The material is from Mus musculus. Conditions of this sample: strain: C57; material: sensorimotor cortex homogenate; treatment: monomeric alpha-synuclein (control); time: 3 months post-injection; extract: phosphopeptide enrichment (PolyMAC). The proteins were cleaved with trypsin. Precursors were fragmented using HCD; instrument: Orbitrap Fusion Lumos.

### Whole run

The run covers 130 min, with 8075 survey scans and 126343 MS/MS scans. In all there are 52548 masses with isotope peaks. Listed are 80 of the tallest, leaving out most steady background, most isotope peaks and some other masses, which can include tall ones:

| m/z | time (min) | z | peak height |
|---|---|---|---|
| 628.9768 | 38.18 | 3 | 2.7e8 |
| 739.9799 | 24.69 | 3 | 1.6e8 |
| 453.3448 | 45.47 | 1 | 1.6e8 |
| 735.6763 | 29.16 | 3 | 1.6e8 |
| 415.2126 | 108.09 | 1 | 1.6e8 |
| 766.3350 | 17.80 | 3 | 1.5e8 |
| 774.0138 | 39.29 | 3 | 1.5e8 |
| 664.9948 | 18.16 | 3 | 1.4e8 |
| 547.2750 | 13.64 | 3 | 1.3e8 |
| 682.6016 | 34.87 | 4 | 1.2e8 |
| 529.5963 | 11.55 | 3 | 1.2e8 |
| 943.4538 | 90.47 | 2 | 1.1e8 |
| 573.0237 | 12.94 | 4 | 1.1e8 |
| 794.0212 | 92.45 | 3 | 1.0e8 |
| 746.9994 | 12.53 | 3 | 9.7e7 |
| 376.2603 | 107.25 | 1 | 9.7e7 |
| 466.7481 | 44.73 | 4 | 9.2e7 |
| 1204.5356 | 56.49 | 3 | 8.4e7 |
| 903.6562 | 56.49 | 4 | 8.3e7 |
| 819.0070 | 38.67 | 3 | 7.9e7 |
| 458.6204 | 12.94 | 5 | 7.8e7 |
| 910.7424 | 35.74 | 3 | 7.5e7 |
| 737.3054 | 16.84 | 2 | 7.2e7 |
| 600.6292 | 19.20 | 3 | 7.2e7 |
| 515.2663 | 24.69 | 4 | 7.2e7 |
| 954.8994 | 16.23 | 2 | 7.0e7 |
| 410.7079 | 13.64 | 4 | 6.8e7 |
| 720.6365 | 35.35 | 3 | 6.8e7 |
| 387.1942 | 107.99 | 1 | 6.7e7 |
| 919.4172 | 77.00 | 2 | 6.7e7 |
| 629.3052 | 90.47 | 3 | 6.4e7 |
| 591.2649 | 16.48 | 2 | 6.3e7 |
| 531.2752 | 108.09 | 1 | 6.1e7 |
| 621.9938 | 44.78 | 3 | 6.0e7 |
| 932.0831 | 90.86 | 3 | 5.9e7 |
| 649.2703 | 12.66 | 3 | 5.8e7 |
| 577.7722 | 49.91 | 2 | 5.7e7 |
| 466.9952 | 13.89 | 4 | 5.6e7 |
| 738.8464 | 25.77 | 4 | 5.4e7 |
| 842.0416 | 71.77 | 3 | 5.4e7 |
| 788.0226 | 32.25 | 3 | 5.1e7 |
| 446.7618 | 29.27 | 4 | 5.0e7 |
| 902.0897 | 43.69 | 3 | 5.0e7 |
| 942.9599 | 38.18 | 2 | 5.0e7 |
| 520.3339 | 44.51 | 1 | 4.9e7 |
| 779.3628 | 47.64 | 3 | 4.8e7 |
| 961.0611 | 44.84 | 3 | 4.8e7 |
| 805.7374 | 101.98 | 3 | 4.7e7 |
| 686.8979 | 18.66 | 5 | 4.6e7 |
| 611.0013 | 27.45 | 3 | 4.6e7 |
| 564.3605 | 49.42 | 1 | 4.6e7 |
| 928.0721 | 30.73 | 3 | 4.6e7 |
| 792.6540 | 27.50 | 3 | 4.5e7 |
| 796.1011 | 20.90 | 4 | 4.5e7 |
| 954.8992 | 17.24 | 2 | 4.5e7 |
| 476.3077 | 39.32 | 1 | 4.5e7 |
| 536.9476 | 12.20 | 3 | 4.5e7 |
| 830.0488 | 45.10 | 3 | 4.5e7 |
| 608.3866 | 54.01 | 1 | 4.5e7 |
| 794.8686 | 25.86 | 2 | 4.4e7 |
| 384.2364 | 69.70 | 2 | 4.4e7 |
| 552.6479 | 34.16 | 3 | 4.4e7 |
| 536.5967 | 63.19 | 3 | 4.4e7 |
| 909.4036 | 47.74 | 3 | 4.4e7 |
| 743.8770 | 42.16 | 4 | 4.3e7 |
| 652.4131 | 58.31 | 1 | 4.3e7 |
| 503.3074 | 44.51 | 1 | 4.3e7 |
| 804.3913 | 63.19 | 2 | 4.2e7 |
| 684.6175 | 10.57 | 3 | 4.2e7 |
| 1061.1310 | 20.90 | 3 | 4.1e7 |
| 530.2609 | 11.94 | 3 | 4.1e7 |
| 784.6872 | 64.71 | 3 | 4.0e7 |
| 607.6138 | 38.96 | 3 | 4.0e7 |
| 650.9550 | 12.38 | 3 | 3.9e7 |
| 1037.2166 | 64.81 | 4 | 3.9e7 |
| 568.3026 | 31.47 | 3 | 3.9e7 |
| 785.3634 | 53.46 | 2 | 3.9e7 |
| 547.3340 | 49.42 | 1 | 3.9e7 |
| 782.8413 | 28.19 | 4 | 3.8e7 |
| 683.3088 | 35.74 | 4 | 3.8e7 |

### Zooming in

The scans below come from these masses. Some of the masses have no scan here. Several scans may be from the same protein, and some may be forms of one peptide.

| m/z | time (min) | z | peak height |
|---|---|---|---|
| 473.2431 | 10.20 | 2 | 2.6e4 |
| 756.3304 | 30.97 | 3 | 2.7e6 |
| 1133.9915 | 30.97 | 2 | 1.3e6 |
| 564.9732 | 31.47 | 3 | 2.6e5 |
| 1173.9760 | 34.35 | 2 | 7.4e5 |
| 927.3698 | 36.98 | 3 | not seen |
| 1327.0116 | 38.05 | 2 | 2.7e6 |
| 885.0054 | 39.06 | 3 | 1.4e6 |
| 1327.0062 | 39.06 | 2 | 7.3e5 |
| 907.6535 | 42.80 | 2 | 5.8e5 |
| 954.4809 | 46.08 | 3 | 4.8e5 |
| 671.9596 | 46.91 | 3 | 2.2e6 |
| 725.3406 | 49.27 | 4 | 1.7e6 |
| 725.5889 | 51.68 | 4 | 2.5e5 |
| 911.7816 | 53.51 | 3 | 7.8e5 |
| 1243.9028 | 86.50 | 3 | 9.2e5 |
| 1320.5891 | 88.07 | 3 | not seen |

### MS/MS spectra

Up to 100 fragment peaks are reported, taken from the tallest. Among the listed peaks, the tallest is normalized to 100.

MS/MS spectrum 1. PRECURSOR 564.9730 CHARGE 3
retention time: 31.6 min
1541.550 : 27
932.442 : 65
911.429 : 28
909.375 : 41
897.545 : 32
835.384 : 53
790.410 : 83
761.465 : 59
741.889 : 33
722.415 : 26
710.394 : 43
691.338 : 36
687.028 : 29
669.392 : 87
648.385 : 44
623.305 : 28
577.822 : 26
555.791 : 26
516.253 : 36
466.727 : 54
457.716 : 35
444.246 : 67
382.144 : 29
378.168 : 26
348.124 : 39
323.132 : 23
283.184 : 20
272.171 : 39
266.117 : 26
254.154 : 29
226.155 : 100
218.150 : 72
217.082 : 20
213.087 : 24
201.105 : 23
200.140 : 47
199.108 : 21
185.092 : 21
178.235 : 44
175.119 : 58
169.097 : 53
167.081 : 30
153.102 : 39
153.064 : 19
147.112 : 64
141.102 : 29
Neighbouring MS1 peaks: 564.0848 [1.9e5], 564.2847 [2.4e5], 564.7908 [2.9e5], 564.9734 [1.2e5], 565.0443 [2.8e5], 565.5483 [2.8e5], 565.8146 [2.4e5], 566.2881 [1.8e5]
Assignments: y17++ = 790.410, y2+ = 218.150, y11+ = 932.442, y1+ = 147.112, b7+ = 761.465, y11++ = 466.727, y10+ = 835.384, y2-H2O+ = 200.140, b6+ = 648.385, y8+ = 691.338, y11-H2O++ = 457.716, y16++ = 741.889, b9-H2O+ = 897.545
Candidate sequences:
1) LPSRPPLPGSGGSQSGAK - 90%
From: Protein phosphatase methylesterase 1 (Ppme1, Q8BVQ5)

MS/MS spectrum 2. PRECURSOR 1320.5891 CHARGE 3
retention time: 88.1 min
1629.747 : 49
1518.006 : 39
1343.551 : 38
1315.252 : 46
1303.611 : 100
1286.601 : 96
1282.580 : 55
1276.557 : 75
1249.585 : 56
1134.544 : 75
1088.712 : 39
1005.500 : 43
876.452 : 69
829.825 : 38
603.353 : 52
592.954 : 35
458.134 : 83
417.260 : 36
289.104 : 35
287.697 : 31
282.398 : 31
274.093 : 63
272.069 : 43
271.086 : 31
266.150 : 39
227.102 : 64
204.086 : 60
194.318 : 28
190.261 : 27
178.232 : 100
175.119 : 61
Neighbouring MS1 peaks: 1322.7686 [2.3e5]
Assignments: y23++ = 1303.611, b4-NH3+ = 458.134, y10+ = 1134.544, y8+ = 876.452, internal PE = 227.102, y1+ = 175.119, y11+ = 1249.585, b23-H2O++ = 1282.580, y5+ = 603.353, y9+ = 1005.500, b2-NH3+ = 272.069, y3+ = 417.260, b2-H2O+ = 271.086
Candidate sequences:
1) QC[Carbamidomethyl]EGITS[Phospho]PEGSKSIVEGIIEEEEEDEEGSESVNKR - 45%
2) QC[Carbamidomethyl]EGIT[Phospho]SPEGSKSIVEGIIEEEEEDEEGSESVNKR - 10%
From: Protein phosphatase methylesterase 1 (Ppme1, Q8BVQ5), if the peptide is right

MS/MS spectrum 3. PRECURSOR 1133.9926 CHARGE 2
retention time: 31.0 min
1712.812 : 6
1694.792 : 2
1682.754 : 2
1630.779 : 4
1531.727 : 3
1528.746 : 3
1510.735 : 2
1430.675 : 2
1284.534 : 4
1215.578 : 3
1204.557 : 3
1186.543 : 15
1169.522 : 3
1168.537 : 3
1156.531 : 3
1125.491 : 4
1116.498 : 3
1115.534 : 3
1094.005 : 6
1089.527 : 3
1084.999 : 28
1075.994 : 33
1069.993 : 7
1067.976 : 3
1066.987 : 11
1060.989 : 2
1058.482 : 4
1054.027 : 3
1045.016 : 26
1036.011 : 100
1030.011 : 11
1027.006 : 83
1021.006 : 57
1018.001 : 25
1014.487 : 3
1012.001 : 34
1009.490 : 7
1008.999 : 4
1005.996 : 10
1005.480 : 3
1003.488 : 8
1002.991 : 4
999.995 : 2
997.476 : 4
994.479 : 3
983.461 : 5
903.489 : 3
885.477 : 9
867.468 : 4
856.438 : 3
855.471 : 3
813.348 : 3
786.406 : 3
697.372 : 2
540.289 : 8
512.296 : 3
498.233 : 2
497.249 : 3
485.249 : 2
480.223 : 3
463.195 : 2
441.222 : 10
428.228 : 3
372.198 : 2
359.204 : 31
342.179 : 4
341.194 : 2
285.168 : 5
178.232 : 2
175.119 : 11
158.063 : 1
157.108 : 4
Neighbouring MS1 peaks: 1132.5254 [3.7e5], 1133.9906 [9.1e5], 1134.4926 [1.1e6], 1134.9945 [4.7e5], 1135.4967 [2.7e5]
Assignments: y3+ = 359.204, parent-H3PO4++ = 1084.999, b11-H3PO4+ = 1186.543, y1+ = 175.119, b4-H3PO4+ = 441.222, y9-H3PO4+ = 885.477, b5-H3PO4+ = 540.289, b2+ = 285.168, y9+ = 983.461, y3-NH3+ = 342.179, b11+ = 1284.534, y1-H2O+ = 157.108, y16-H3PO4+ = 1630.779, parent-NH3++ = 1125.491, y4-H3PO4+ = 428.228, b8-H3PO4+ = 856.438, y15-H3PO4+ = 1531.727, y8-H3PO4+ = 786.406, y7+ = 813.348, y12-H3PO4+ = 1215.578, b3+ = 372.198, y14-H3PO4+ = 1430.675, y3-H2O+ = 341.194
Candidate sequences:
1) RQSS[Phospho]VTSQSQDVASLSS[Phospho]PSR - 80%
2) RQS[Phospho]SVTSQSQDVASLSS[Phospho]PSR - 10%
From: Calcium-transporting ATPase (Atp2b2, S4R1C4)

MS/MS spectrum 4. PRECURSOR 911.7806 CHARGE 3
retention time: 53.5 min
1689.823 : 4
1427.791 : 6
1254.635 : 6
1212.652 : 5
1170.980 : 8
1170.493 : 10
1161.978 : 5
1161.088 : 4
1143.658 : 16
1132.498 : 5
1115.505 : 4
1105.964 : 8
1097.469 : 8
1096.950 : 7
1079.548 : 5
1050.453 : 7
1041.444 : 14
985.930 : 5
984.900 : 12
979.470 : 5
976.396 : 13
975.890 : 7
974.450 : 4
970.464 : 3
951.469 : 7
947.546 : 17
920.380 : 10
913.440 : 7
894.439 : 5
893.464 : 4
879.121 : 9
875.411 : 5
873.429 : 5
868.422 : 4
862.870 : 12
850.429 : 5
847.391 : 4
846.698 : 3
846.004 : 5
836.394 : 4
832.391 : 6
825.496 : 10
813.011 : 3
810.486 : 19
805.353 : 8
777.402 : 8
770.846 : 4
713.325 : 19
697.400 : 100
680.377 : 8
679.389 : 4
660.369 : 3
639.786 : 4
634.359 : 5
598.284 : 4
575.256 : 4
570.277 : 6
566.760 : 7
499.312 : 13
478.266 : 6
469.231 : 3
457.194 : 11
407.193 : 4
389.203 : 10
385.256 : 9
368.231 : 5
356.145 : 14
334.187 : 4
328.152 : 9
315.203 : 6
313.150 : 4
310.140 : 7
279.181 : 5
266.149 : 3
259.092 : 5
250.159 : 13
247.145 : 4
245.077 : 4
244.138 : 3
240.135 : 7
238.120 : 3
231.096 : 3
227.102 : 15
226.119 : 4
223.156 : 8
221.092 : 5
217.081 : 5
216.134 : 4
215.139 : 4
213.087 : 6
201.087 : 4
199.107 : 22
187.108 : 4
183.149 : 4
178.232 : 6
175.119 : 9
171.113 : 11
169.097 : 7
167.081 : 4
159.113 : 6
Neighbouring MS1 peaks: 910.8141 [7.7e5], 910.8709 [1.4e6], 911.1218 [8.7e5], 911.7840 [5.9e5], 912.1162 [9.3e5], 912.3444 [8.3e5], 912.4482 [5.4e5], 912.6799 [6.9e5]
Assignments: y6+ = 697.400, b2-NH3+ = 199.107, y7+ = 810.486, y8+ = 947.546, y10+ = 1143.658, y1+ = 175.119, parent-H3PO4+++ = 879.121, y3+ = 385.256, y6-NH3+ = 680.377, b17-H3PO4++ = 913.440, b4+ = 478.266, y13-H3PO4+ = 1427.791, b3+ = 315.203, y20-H3PO4++ = 1079.548, y3-NH3+ = 368.231, b9+ = 979.470, b6+ = 634.359, b8+ = 850.429, internal PVH = 334.187, y16-H3PO4++ = 893.464, internal SVYG = 407.193, y6-H2O+ = 679.389, y21-H3PO4++ = 1161.088, b2+ = 216.134, internal PSQ = 313.150
Candidate sequences:
1) KSVYGVTDETQSQS[Phospho]PVHIPSQPIR - 85%
2) KSVYGVTDETQS[Phospho]QSPVHIPSQPIR - 10%
From: Regulator of G-protein signaling 6 (Rgs6, Q9Z2H2)

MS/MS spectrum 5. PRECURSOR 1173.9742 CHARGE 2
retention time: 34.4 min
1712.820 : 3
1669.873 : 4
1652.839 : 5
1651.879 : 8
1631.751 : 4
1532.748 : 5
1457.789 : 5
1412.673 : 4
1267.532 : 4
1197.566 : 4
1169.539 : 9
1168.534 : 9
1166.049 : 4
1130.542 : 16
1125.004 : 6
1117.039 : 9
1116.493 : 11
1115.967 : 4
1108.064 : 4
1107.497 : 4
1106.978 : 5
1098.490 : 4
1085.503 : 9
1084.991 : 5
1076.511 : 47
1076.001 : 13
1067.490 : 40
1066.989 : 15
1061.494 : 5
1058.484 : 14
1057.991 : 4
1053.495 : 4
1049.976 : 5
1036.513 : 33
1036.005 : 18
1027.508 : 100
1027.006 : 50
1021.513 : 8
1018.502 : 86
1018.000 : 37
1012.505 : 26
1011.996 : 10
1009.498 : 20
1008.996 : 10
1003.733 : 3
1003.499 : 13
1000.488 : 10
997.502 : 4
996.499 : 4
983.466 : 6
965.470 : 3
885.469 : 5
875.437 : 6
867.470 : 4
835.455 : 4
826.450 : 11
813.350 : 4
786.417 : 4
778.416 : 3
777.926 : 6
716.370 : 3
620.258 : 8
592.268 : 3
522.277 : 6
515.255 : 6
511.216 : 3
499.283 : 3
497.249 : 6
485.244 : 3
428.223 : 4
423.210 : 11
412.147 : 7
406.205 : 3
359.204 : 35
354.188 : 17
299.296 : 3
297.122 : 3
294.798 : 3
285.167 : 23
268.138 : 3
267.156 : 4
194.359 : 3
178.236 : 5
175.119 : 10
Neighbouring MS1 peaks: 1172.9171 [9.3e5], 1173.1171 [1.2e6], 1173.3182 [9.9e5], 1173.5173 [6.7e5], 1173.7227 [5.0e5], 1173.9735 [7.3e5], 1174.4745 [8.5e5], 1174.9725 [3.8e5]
Assignments: y3+ = 359.204, b2+ = 285.167, b3-H3PO4+ = 354.188, y1+ = 175.119, b5-H3PO4+ = 620.258, y5-H3PO4+ = 515.255, y4-H3PO4+ = 428.223, b2-H2O+ = 267.156, y7+ = 813.350, y10+ = 1098.490, y8-H3PO4+ = 786.417, b2-NH3+ = 268.138
Candidate sequences:
1) RQS[Phospho]S[Phospho]VTSQSQDVASLSS[Phospho]PSR - 50%
2) RQS[Phospho]SVTSQS[Phospho]QDVASLSS[Phospho]PSR - 15%
3) RQS[Phospho]SVTS[Phospho]QSQDVASLSS[Phospho]PSR - 10%
4) RQS[Phospho]SVT[Phospho]SQSQDVASLSS[Phospho]PSR - 5%
From: Calcium-transporting ATPase (Atp2b2, S4R1C4), if the peptide is right

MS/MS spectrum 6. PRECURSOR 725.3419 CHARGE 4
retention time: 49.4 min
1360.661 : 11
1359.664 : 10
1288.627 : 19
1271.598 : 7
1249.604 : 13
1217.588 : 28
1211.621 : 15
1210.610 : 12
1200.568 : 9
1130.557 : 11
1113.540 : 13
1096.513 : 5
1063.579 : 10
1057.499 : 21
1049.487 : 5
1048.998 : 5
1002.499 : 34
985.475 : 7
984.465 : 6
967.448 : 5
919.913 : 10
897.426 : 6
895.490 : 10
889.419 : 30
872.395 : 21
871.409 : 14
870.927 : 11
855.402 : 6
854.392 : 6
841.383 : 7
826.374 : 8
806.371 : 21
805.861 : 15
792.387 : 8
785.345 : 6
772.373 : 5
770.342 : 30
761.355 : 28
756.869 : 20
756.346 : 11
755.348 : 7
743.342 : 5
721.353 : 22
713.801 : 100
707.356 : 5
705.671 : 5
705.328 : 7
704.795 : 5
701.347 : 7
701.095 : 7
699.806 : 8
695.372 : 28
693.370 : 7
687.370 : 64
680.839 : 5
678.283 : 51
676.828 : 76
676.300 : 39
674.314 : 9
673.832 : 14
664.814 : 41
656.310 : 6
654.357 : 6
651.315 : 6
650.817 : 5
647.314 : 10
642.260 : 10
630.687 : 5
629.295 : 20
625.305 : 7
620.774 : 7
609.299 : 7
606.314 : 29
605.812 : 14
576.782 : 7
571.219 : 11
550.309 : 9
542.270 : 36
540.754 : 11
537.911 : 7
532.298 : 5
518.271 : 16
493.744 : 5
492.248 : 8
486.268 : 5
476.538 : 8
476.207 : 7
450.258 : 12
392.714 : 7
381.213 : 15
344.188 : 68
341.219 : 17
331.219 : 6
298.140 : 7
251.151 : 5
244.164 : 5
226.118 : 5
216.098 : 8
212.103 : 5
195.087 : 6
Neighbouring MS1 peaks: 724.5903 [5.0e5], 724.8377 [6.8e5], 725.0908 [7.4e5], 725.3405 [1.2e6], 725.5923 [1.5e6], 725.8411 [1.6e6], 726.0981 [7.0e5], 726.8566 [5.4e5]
Assignments: b13++ = 713.801, b7-H3PO4++ = 344.188, b7-H3PO4+ = 687.370, b12++ = 678.283, b13-H3PO4++ = 664.814, y8+ = 1002.499, y7+ = 889.419, b14++ = 770.342, y6+ = 761.355, y10+ = 1217.588, b14-H3PO4++ = 721.353, y19++ = 1057.499, y7-NH3+ = 872.395, b15-H3PO4++ = 756.869, y11+ = 1288.627, y4+ = 518.271, y3+ = 381.213, b15++ = 805.861, y7-H2O+ = 871.409, y9-NH3+ = 1113.540, b4+ = 450.258, y9+ = 1130.557, b10++ = 540.754, y12+ iso1 = 1360.661, internal PPTC[Carbamidomethyl]D = 571.219, y5+ = 647.314, y12+ = 1359.664, y10-NH3+ = 1200.568, b16-H3PO4++ = 792.387, b13+++ iso1 = 476.538, internal SQ = 216.098, y8-NH3+ = 985.475, b13+++ = 476.207, b8-H3PO4++ = 392.714, b16++ = 841.383, b11++ = 620.774, y11-NH3+ = 1271.598, y10++ = 609.299, y19+++ = 705.328, b7+ = 785.345, b2+ = 195.087, b13-H2O++ = 704.795, y19-NH3++ = 1048.998, y6-H2O+ = 743.342
Candidate sequences:
1) HGVRPGT[Phospho]PPTC[Carbamidomethyl]DALAASQLQNEHSFK - 99%
From: Adhesion G protein-coupled receptor A1 (Adgra1, Q8C4G9)

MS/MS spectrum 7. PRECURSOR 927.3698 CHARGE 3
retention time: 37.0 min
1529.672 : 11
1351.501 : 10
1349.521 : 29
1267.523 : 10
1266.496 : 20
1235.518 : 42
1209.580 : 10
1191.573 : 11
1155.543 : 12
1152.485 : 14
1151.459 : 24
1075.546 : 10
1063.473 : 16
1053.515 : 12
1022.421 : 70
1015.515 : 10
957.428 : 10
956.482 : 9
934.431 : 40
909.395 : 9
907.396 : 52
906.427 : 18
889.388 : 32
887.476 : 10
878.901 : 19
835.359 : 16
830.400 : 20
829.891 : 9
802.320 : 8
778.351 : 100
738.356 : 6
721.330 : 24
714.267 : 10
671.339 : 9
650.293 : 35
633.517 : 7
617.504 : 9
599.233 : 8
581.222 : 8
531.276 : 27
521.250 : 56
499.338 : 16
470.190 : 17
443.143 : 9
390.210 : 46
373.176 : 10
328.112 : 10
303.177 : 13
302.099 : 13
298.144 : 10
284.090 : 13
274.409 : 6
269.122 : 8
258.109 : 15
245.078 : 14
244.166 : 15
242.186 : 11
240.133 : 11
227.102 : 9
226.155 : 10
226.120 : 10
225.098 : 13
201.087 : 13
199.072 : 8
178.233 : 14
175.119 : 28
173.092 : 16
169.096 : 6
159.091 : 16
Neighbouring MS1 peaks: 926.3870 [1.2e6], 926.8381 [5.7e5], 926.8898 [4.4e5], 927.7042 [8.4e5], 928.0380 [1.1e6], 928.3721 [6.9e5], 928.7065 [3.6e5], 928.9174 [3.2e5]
Assignments: y7+ = 778.351, y9+ = 1022.421, y4+ = 521.250, y8+ = 907.396, y3+ = 390.210, y5+ = 650.293, y8-H2O+ = 889.388, y12-H2O+ = 1349.521, y1+ = 175.119, y6+ = 721.330, y10+ = 1151.459, y11+ = 1266.496, internal AE-CO = 173.092, internal EGA = 258.109, internal DE = 245.078, internal EGD-H2O = 284.090, internal EGD = 302.099, internal AE = 201.087, y2+ = 303.177, b2+ = 242.186
Candidate sequences:
1) KLS[Phospho]SNC[Carbamidomethyl]SGVEGDVTDEDEGAEMSQR - 30%
2) KLSS[Phospho]NC[Carbamidomethyl]SGVEGDVTDEDEGAEMSQR - 25%
3) KLSSNC[Carbamidomethyl]SGVEGDVT[Phospho]DEDEGAEMSQR - 20%
4) KLSSNC[Carbamidomethyl]S[Phospho]GVEGDVTDEDEGAEMSQR - 15%
From: Inactive phospholipase C-like protein 2 (Plcl2, Q8K394)

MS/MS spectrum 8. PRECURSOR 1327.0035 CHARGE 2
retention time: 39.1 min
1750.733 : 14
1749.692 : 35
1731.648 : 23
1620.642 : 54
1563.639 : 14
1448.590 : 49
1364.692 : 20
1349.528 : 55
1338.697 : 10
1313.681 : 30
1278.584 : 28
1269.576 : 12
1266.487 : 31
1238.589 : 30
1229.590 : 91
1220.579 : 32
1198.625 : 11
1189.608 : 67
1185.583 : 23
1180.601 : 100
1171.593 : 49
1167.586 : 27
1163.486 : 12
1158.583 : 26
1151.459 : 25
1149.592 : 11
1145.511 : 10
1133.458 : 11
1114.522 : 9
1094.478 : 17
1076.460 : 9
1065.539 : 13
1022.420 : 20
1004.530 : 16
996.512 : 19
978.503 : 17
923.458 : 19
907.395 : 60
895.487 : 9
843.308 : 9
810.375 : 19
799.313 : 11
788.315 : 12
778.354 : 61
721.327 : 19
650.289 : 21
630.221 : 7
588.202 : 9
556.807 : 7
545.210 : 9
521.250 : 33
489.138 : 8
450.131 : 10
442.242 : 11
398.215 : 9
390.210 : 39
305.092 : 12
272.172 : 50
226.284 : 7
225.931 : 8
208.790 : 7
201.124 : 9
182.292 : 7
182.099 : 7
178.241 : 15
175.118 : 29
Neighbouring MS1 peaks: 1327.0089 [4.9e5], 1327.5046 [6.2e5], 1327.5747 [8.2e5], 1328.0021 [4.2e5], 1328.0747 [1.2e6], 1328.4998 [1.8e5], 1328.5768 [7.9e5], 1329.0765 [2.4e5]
Assignments: y7+ = 778.354, y8+ = 907.395, y12-H3PO4+ = 1349.528, y15-H3PO4+ = 1620.642, y13-H3PO4+ = 1448.590, y3+ = 390.210, y16-H3PO4+ = 1749.692, y4+ = 521.250, y11+ = 1266.487, y1+ = 175.118, y10+ = 1151.459, y5+ = 650.289, y9+ = 1022.420, y6+ = 721.327, y14-H3PO4+ = 1563.639, internal C[Carbamidomethyl]SG = 305.092, b8-NH3+ = 788.315, y10-H2O+ = 1133.458, b2+ = 201.124, b5-NH3+ = 545.210
Candidate sequences:
1) LSSNC[Carbamidomethyl]SGVEGDVT[Phospho]DEDEGAEMSQR selected as M+1 - 99%
From: Inactive phospholipase C-like protein 2 (Plcl2, Q8K394)

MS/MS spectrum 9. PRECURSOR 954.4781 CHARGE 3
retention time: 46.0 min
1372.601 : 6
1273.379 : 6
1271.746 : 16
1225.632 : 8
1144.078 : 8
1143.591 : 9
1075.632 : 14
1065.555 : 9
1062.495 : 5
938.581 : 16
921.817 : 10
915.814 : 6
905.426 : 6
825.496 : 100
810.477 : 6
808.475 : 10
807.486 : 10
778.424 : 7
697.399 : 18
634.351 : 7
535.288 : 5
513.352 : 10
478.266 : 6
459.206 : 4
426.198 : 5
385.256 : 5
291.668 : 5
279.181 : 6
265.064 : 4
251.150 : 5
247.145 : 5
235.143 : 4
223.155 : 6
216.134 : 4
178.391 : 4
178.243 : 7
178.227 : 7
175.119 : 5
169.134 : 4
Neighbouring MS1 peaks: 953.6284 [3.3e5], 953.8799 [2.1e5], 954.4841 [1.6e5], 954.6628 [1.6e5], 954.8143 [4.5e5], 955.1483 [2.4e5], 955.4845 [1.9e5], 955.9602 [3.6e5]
Relative to scan 4, the neutral mass is about 128.09 Da heavier. The peaks in common include that scan's b2+, b4+ and b6+. Shifted by that mass: scan 4's y3+ to 513.352 (y4+ here), y6+ to 825.496 (y7+ here), y7+ to 938.581 (y8+ here), y8+ to 1075.632 (y9+ here), y10+ to 1271.746 (y11+ here).
Assignments: y7+ = 825.496, y8+ = 938.581, y11+ = 1271.746, y9+ = 1075.632, y7-H2O+ = 807.486, parent-H3PO4+++ = 921.817, y7-NH3+ = 808.475, y4+ = 513.352, y21-H3PO4++ = 1143.591, y19-H3PO4++ = 1065.555, b6+ = 634.351, y14-H3PO4++ = 778.424, b4+ = 478.266, internal HI-CO = 223.155, internal HI = 251.150, b10-H2O+ = 1062.495, b5+ = 535.288, b2+ = 216.134
Candidate sequences:
1) KSVYGVTDETQSQS[Phospho]PVHIPSQPIRK - 65%
2) KSVYGVTDETQS[Phospho]QSPVHIPSQPIRK - 10%
3) KSVYGVT[Phospho]DETQSQSPVHIPSQPIRK - 10%
From: Regulator of G-protein signaling 6 (Rgs6, Q9Z2H2)

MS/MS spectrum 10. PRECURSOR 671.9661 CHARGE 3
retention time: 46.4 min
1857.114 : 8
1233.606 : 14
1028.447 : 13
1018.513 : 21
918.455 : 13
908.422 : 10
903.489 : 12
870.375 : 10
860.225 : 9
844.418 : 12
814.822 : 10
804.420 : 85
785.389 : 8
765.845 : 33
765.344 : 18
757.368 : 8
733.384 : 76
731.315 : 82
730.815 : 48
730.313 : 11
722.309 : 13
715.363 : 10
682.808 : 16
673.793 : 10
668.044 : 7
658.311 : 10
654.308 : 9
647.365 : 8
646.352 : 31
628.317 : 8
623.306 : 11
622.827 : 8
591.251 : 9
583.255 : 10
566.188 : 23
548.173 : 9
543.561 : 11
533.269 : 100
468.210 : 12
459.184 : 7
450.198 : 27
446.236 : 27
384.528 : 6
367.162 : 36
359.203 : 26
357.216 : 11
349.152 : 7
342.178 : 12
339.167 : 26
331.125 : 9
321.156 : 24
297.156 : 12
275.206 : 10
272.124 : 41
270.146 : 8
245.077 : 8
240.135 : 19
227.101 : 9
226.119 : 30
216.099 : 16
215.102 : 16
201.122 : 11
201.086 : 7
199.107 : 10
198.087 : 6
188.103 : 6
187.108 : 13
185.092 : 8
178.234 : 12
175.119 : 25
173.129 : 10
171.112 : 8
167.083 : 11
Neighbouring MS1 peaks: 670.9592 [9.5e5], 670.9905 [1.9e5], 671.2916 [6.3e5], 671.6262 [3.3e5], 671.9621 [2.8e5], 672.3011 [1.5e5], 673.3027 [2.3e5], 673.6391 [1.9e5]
Assignments: y5+ = 533.269, y8+ = 804.420, y7+ = 733.384, internal SSP = 272.124, b4-H3PO4+ = 367.162, y6+ = 646.352, y4+ = 446.236, y3+ = 359.203, y1+ = 175.119, b5+ = 566.188, y10+ = 1018.513, y12+ = 1233.606, y3-NH3+ = 342.178, y9+ = 903.489, b5-H3PO4+ = 468.210, b5-H2O+ = 548.173, internal SQD = 331.125, internal QSQD = 459.184
Candidate sequences:
1) [Gln->pyro-Glu]-QS[Phospho]SVTSQSQDVASLSSPSR - 50%
2) [Gln->pyro-Glu]-QSS[Phospho]VTSQSQDVASLSSPSR - 45%
From: Calcium-transporting ATPase (Atp2b2, S4R1C4)

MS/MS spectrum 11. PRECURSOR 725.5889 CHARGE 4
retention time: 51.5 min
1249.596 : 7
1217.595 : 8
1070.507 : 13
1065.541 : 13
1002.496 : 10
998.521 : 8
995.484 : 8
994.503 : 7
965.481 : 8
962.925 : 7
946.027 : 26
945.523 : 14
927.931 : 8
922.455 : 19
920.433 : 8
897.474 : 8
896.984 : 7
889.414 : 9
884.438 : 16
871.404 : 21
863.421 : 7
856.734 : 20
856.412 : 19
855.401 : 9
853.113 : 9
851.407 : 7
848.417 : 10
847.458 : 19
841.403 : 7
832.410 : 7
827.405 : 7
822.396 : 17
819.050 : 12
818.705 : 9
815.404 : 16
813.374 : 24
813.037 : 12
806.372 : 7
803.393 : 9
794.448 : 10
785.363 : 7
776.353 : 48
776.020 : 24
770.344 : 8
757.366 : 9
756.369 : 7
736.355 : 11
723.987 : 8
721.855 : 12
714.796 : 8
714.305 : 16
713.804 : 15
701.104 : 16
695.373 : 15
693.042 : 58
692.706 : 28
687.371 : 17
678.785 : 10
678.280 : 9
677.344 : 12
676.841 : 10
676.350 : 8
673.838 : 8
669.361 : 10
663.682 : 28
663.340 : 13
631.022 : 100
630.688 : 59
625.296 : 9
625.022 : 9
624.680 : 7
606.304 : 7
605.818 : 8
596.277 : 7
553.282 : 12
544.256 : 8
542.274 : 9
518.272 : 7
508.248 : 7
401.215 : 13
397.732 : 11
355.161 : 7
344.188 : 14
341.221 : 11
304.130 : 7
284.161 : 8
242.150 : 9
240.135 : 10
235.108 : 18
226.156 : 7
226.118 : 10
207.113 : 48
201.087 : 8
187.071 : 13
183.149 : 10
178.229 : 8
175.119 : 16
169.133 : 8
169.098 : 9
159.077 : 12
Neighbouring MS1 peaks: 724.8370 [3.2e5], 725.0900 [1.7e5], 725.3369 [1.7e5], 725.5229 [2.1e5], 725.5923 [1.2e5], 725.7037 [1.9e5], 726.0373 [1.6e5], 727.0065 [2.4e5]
Assignments: y7-H2O+ = 871.404, b7-H3PO4+ = 687.371, b13++ iso1 = 714.305, b13++ = 713.804, b7-H3PO4++ = 344.188, b12++ iso1 = 678.785, y8+ = 1002.496, y7+ = 889.414, b12++ = 678.280, b14++ = 770.344, y10+ = 1217.595, y4+ = 518.272
Candidate sequences:
1) HGVRPGT[Phospho]PPTC[Carbamidomethyl]DALAASQLQNEHSFK selected as M+1 - 50%
From: Adhesion G protein-coupled receptor A1 (Adgra1, Q8C4G9), if the peptide is right

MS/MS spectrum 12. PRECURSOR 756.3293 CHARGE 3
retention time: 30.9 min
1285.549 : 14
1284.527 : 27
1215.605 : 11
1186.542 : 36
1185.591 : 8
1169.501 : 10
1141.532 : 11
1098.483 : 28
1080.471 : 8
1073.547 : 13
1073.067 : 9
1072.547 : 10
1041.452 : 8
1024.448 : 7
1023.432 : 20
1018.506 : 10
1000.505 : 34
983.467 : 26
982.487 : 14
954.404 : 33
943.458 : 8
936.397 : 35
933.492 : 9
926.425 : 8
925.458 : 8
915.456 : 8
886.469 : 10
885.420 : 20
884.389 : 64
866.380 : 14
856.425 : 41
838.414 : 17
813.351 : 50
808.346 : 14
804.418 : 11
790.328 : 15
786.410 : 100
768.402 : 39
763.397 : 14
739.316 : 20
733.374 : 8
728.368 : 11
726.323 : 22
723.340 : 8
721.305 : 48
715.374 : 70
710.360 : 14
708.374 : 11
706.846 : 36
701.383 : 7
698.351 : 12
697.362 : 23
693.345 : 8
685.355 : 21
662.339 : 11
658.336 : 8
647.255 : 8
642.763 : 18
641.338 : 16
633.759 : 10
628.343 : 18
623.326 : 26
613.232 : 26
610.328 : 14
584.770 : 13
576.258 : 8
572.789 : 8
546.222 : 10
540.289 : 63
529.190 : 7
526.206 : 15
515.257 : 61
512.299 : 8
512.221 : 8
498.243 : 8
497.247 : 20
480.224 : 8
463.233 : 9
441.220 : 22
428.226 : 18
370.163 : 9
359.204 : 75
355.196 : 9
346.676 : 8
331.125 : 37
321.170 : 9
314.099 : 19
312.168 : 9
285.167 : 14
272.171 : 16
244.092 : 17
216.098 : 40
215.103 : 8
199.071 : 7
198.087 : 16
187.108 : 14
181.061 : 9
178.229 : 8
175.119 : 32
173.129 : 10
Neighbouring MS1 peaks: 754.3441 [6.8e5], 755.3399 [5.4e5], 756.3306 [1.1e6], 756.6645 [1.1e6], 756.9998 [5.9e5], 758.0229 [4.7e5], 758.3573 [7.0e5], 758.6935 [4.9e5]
Assignments: y8-H3PO4+ = 786.410, y3+ = 359.204, y7-H3PO4+ = 715.374, y8+ = 884.389, b5-H3PO4+ = 540.289, y5-H3PO4+ = 515.257, y7+ = 813.351, y13++ = 721.305, b8-H3PO4+ = 856.425, internal QS = 216.098, internal SQD = 331.125, b11-H3PO4+ = 1186.542, b8-H2O+ = 936.397, y10-H3PO4+ = 1000.505, b8+ = 954.404, y1+ = 175.119, y10+ = 1098.483, b11+ = 1284.527, y9+ = 983.467, y5+ = 613.232, b4-H3PO4+ = 441.220, y6+ = 726.323, b6+ = 739.316, b9-H2O+ = 1023.432, y4-H3PO4+ = 428.226, y6-H3PO4+ = 628.343, b11++ = 642.763, internal QD = 244.092, b6-H3PO4+ = 641.338, internal QS-H2O = 198.087, y4+ = 526.206, b2+ = 285.167, y8-H2O+ = 866.380, internal DV-CO = 187.108, b7-H2O+ = 808.346, y12-H3PO4+ = 1215.605, b7-H3PO4+ = 728.368, b10+ = 1169.501, b11-H2O++ = 633.759, b6-H3PO4++ = 321.170, b6++ = 370.163, b9-H3PO4+ = 943.458, b9-H2O++ = 512.221, y10-H2O+ = 1080.471, internal DV = 215.103, b9+ = 1041.452
Candidate sequences:
1) RQSS[Phospho]VTSQSQDVASLSS[Phospho]PSR - 60%
2) RQS[Phospho]SVTSQSQDVASLSS[Phospho]PSR - 40%
From: Calcium-transporting ATPase (Atp2b2, S4R1C4)

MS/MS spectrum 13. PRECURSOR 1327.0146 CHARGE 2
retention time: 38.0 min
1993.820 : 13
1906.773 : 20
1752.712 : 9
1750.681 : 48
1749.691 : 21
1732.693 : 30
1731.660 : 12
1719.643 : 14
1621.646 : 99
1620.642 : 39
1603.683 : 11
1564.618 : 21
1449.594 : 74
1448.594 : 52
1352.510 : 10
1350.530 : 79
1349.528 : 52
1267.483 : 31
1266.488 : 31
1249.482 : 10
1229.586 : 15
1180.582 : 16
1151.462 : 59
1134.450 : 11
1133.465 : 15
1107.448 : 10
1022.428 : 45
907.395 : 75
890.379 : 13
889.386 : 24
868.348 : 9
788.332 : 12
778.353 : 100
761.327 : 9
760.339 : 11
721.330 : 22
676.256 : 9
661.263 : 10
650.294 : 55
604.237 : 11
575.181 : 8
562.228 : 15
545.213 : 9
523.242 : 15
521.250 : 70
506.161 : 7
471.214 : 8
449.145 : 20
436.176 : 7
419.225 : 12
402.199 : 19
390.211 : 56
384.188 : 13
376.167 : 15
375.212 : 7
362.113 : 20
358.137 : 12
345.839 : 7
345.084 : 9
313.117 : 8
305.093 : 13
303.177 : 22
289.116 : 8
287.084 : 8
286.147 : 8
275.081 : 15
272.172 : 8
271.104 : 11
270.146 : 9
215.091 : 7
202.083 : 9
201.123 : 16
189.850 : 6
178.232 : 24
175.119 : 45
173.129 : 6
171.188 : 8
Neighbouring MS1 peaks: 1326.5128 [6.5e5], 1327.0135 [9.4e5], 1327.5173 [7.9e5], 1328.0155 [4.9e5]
Assignments: y7+ = 778.353, y15-H3PO4+ iso1 = 1621.646, y12-H3PO4+ iso1 = 1350.530, y8+ = 907.395, y13-H3PO4+ iso1 = 1449.594, y4+ = 521.250, y10+ = 1151.462, y3+ = 390.211, y5+ = 650.294, y12-H3PO4+ = 1349.528, y13-H3PO4+ = 1448.594, y16-H3PO4+ iso1 = 1750.681, y1+ = 175.119, y9+ = 1022.428, y15-H3PO4+ = 1620.642, y11+ iso1 = 1267.483, y11+ = 1266.488, y8-H2O+ = 889.386, y6+ = 721.330, y2+ = 303.177, y16-H3PO4+ = 1749.691, internal SSNC[Carbamidomethyl] = 449.145, internal SNC[Carbamidomethyl] = 362.113, b4+ = 402.199, b2+ = 201.123, b5+ = 562.228, internal NC[Carbamidomethyl] = 275.081, b4-H2O+ = 384.188, internal C[Carbamidomethyl]SG = 305.093, b8-NH3+ = 788.332, internal SSN-H2O = 271.104, y7-H2O+ = 760.339, y7-NH3+ = 761.327, internal SN = 202.083, b3-H2O+ = 270.146, internal SSN = 289.116, a2+ = 173.129
Candidate sequences:
1) LSSNC[Carbamidomethyl]SGVEGDVT[Phospho]DEDEGAEMSQR selected as M+1 - 99%
From: Inactive phospholipase C-like protein 2 (Plcl2, Q8K394)

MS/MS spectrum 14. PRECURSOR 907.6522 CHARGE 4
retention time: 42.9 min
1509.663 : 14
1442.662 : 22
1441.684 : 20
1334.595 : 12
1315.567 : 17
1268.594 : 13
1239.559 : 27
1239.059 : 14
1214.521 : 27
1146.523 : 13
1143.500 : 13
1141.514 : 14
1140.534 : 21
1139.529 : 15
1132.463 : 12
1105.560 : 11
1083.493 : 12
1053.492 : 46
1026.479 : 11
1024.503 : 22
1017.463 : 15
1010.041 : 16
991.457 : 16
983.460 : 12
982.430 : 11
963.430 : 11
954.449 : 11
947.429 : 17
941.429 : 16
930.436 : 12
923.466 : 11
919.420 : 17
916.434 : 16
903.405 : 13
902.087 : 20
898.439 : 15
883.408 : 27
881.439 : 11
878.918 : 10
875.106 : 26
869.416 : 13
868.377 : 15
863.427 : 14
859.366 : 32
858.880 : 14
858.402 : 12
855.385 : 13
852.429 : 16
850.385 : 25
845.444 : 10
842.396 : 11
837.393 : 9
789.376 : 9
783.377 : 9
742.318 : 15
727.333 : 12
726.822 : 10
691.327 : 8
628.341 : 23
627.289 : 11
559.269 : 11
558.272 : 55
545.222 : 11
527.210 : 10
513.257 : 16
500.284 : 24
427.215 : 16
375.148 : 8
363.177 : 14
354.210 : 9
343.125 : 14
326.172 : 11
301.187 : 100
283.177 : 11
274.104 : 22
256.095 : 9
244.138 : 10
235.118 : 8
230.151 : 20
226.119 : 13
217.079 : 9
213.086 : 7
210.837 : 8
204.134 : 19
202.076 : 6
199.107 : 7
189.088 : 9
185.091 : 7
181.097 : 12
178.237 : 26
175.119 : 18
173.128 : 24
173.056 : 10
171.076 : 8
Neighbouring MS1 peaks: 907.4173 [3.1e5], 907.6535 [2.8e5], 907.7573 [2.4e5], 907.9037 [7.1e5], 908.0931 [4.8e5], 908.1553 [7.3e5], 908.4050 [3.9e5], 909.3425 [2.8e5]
Assignments: y3+ = 301.187, y5+ = 558.272, b11+ = 1053.492, y24-H3PO4++ iso1 = 1239.559, y11-H3PO4+ = 1214.521, b3+ = 274.104, y2+ = 204.134, y12-H3PO4+ = 1315.567, b10+ = 916.434, y7-H3PO4+ = 742.318, b4-H2O+ = 343.125, internal PGAH = 363.177, y24-H3PO4++ = 1239.059, y14-H3PO4+ = 1509.663, parent-NH3++++ = 903.405, y10-H3PO4+ = 1143.500, internal PGA = 226.119, y21++ = 1132.463, y9-H3PO4+ = 983.460, y3-H2O+ = 283.177, b20++ = 954.449, b6-H2O+ = 545.222, y6-H3PO4+ = 627.289, y13-H3PO4++ = 726.822, b2+ = 173.056, b3-H2O+ = 256.095, b7+ = 691.327
Candidate sequences:
1) GDTSTTKPGAHPTLDANGDALGHTAC[Carbamidomethyl]LQDS[Phospho]PC[Carbamidomethyl]PGK - 99%
From: Adhesion G protein-coupled receptor A1 (Adgra1, Q8C4G9)

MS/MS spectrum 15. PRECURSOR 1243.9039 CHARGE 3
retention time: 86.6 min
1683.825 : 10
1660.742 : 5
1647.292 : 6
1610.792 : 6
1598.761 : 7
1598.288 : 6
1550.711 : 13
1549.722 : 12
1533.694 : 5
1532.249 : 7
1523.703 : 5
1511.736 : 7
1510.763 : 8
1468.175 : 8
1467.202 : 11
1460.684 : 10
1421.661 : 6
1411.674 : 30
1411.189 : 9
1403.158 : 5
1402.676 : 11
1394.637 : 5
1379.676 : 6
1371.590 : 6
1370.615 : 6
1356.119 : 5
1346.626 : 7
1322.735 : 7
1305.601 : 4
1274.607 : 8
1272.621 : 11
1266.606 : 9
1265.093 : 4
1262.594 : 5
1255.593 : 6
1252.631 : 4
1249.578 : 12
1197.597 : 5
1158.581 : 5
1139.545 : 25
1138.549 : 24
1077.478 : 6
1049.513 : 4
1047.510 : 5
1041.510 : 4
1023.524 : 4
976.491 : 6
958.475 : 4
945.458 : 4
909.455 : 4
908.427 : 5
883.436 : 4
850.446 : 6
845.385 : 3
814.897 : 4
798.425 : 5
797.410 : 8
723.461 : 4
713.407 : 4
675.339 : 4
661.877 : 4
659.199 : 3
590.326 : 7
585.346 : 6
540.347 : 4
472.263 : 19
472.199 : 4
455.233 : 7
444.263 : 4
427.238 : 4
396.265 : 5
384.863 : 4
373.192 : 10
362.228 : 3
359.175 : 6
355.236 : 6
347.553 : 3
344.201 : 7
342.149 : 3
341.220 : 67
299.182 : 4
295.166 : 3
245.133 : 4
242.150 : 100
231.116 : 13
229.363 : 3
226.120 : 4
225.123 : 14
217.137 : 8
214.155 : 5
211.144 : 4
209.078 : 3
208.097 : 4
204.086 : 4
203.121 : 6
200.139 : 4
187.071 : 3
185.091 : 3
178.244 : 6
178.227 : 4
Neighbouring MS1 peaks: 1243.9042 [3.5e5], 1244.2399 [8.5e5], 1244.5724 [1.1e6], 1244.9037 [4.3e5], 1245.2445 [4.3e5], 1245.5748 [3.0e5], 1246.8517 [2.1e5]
Assignments: b2+ = 242.150, b3+ = 341.220, b4+ = 472.263, b2-NH3+ = 225.123, internal MIQ = 373.192, b22-H2O++ = 1274.607, internal VMI = 344.201, b4-NH3+ = 455.233, y13-NH3+ = 1371.590, y13-H2O+ = 1370.615, y8-H3PO4+ = 850.446, b5+ = 585.346, internal QVM = 359.175, y28-H3PO4++ = 1523.703, a2+ = 214.155, a4+ = 444.263, b6+ = 713.407, y2+ = 295.166
Candidate sequences:
1) LQVMIQPS[Phospho]EDIVRPENGPEQPQAGSSAS[Phospho]KEAYI selected as M+1 - 20%
2) LQVMIQPSEDIVRPENGPEQPQAGS[Phospho]SAS[Phospho]KEAYI selected as M+1 - 20%
3) LQVMIQPSEDIVRPENGPEQPQAGS[Phospho]S[Phospho]ASKEAYI selected as M+1 - 15%
4) LQVMIQPS[Phospho]EDIVRPENGPEQPQAGSS[Phospho]ASKEAYI selected as M+1 - 15%
From: Sodium- and chloride-dependent GABA transporter 1 (Slc6a1, P31648), if the peptide is right

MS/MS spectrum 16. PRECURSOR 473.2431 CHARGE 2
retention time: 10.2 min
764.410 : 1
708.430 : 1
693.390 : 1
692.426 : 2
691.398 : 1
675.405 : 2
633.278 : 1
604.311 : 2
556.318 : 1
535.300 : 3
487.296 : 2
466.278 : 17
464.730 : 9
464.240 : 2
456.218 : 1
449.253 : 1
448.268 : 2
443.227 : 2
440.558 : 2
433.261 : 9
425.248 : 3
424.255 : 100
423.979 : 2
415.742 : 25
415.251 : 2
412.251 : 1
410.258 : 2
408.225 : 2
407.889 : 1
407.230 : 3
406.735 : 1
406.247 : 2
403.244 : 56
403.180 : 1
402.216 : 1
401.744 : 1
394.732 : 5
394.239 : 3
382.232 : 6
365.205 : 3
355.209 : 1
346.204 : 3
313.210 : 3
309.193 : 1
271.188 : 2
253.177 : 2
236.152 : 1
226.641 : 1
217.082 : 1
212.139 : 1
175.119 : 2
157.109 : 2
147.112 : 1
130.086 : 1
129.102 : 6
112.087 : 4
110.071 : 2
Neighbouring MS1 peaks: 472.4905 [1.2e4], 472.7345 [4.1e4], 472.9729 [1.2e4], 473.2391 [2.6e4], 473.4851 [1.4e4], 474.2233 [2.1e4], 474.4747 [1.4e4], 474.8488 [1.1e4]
Assignments: parent-H3PO4++ = 424.255, y4+ = 466.278, parent-NH3++ = 464.730, b3-H3PO4+ = 382.232, imm(R-NH3) = 112.087, y5-H3PO4+ = 535.300, b2+ = 313.210, y6-H3PO4++ = 346.204, y4-H2O+ = 448.268, y1+ = 175.119, y1-H2O+ = 157.109, parent-H2O++ = 464.240, y4-NH3+ = 449.253, y6-H3PO4+ = 691.398, y5+ = 633.278
Candidate sequences:
1) RRS[Phospho]PPPR - 80%
From: Serine/arginine-rich splicing factor 3 (Srsf3, P84104), if the peptide is right

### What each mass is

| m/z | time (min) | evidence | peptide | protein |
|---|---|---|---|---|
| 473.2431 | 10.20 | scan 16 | RRS[Phospho]PPPR (uncertain) | Srsf3, if the peptide is right |
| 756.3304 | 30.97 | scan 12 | RQSS[Phospho]VTSQSQDVASLSS[Phospho]PSR (site uncertain) | Atp2b2 |
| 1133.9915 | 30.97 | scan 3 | RQSS[Phospho]VTSQSQDVASLSS[Phospho]PSR (site uncertain) | Atp2b2 |
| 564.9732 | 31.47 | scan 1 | LPSRPPLPGSGGSQSGAK | Ppme1 |
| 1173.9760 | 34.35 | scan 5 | RQS[Phospho]S[Phospho]VTSQSQDVASLSS[Phospho]PSR (only a guess) | Atp2b2, if the peptide is right |
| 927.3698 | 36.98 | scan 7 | KLS[Phospho]SNC[Carbamidomethyl]SGVEGDVTDEDEGAEMSQR (site uncertain) | Plcl2 |
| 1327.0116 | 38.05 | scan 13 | LSSNC[Carbamidomethyl]SGVEGDVT[Phospho]DEDEGAEMSQR selected as M+1 | Plcl2 |
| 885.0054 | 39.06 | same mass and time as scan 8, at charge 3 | LSSNC[Carbamidomethyl]SGVEGDVT[Phospho]DEDEGAEMSQR selected as M+1 | Plcl2 |
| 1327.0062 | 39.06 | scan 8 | LSSNC[Carbamidomethyl]SGVEGDVT[Phospho]DEDEGAEMSQR selected as M+1 | Plcl2 |
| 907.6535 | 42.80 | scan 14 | GDTSTTKPGAHPTLDANGDALGHTAC[Carbamidomethyl]LQDS[Phospho]PC[Carbamidomethyl]PGK | Adgra1 |
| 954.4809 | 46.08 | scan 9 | KSVYGVTDETQSQS[Phospho]PVHIPSQPIRK (site uncertain) | Rgs6 |
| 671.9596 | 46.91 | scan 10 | [Gln->pyro-Glu]-QS[Phospho]SVTSQSQDVASLSSPSR (site uncertain) | Atp2b2 |
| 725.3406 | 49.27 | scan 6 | HGVRPGT[Phospho]PPTC[Carbamidomethyl]DALAASQLQNEHSFK | Adgra1 |
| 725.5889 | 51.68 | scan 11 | HGVRPGT[Phospho]PPTC[Carbamidomethyl]DALAASQLQNEHSFK selected as M+1 (uncertain) | Adgra1, if the peptide is right |
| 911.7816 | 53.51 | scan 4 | KSVYGVTDETQSQS[Phospho]PVHIPSQPIR (site uncertain) | Rgs6 |
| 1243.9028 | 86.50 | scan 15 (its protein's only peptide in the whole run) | LQVMIQPS[Phospho]EDIVRPENGPEQPQAGSSAS[Phospho]KEAYI selected as M+1 (only a guess) | Slc6a1, if the peptide is right (rests on one peptide) |
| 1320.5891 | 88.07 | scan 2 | QC[Carbamidomethyl]EGITS[Phospho]PEGSKSIVEGIIEEEEEDEEGSESVNKR (only a guess) | Ppme1, if the peptide is right |

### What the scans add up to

- Scans 3, 10 and 12: 2 peptides of Calcium-transporting ATPase (Atp2b2, S4R1C4). These scans cover residues 1114-1133 of its 1154 residues. Scan 5 may belong here too.
- Scans 4 and 9: 2 peptides of Regulator of G-protein signaling 6 (Rgs6, Q9Z2H2). These scans cover residues 231-255 of its 472 residues.
- Scans 6 and 14: 2 peptides of Adhesion G protein-coupled receptor A1 (Adgra1, Q8C4G9). These scans cover residues 233-258 and 330-364 of its 578 residues. Scan 11 may belong here too.
- Scans 7, 8 and 13: 2 peptides of Inactive phospholipase C-like protein 2 (Plcl2, Q8K394). These scans cover residues 572-596 of its 1128 residues.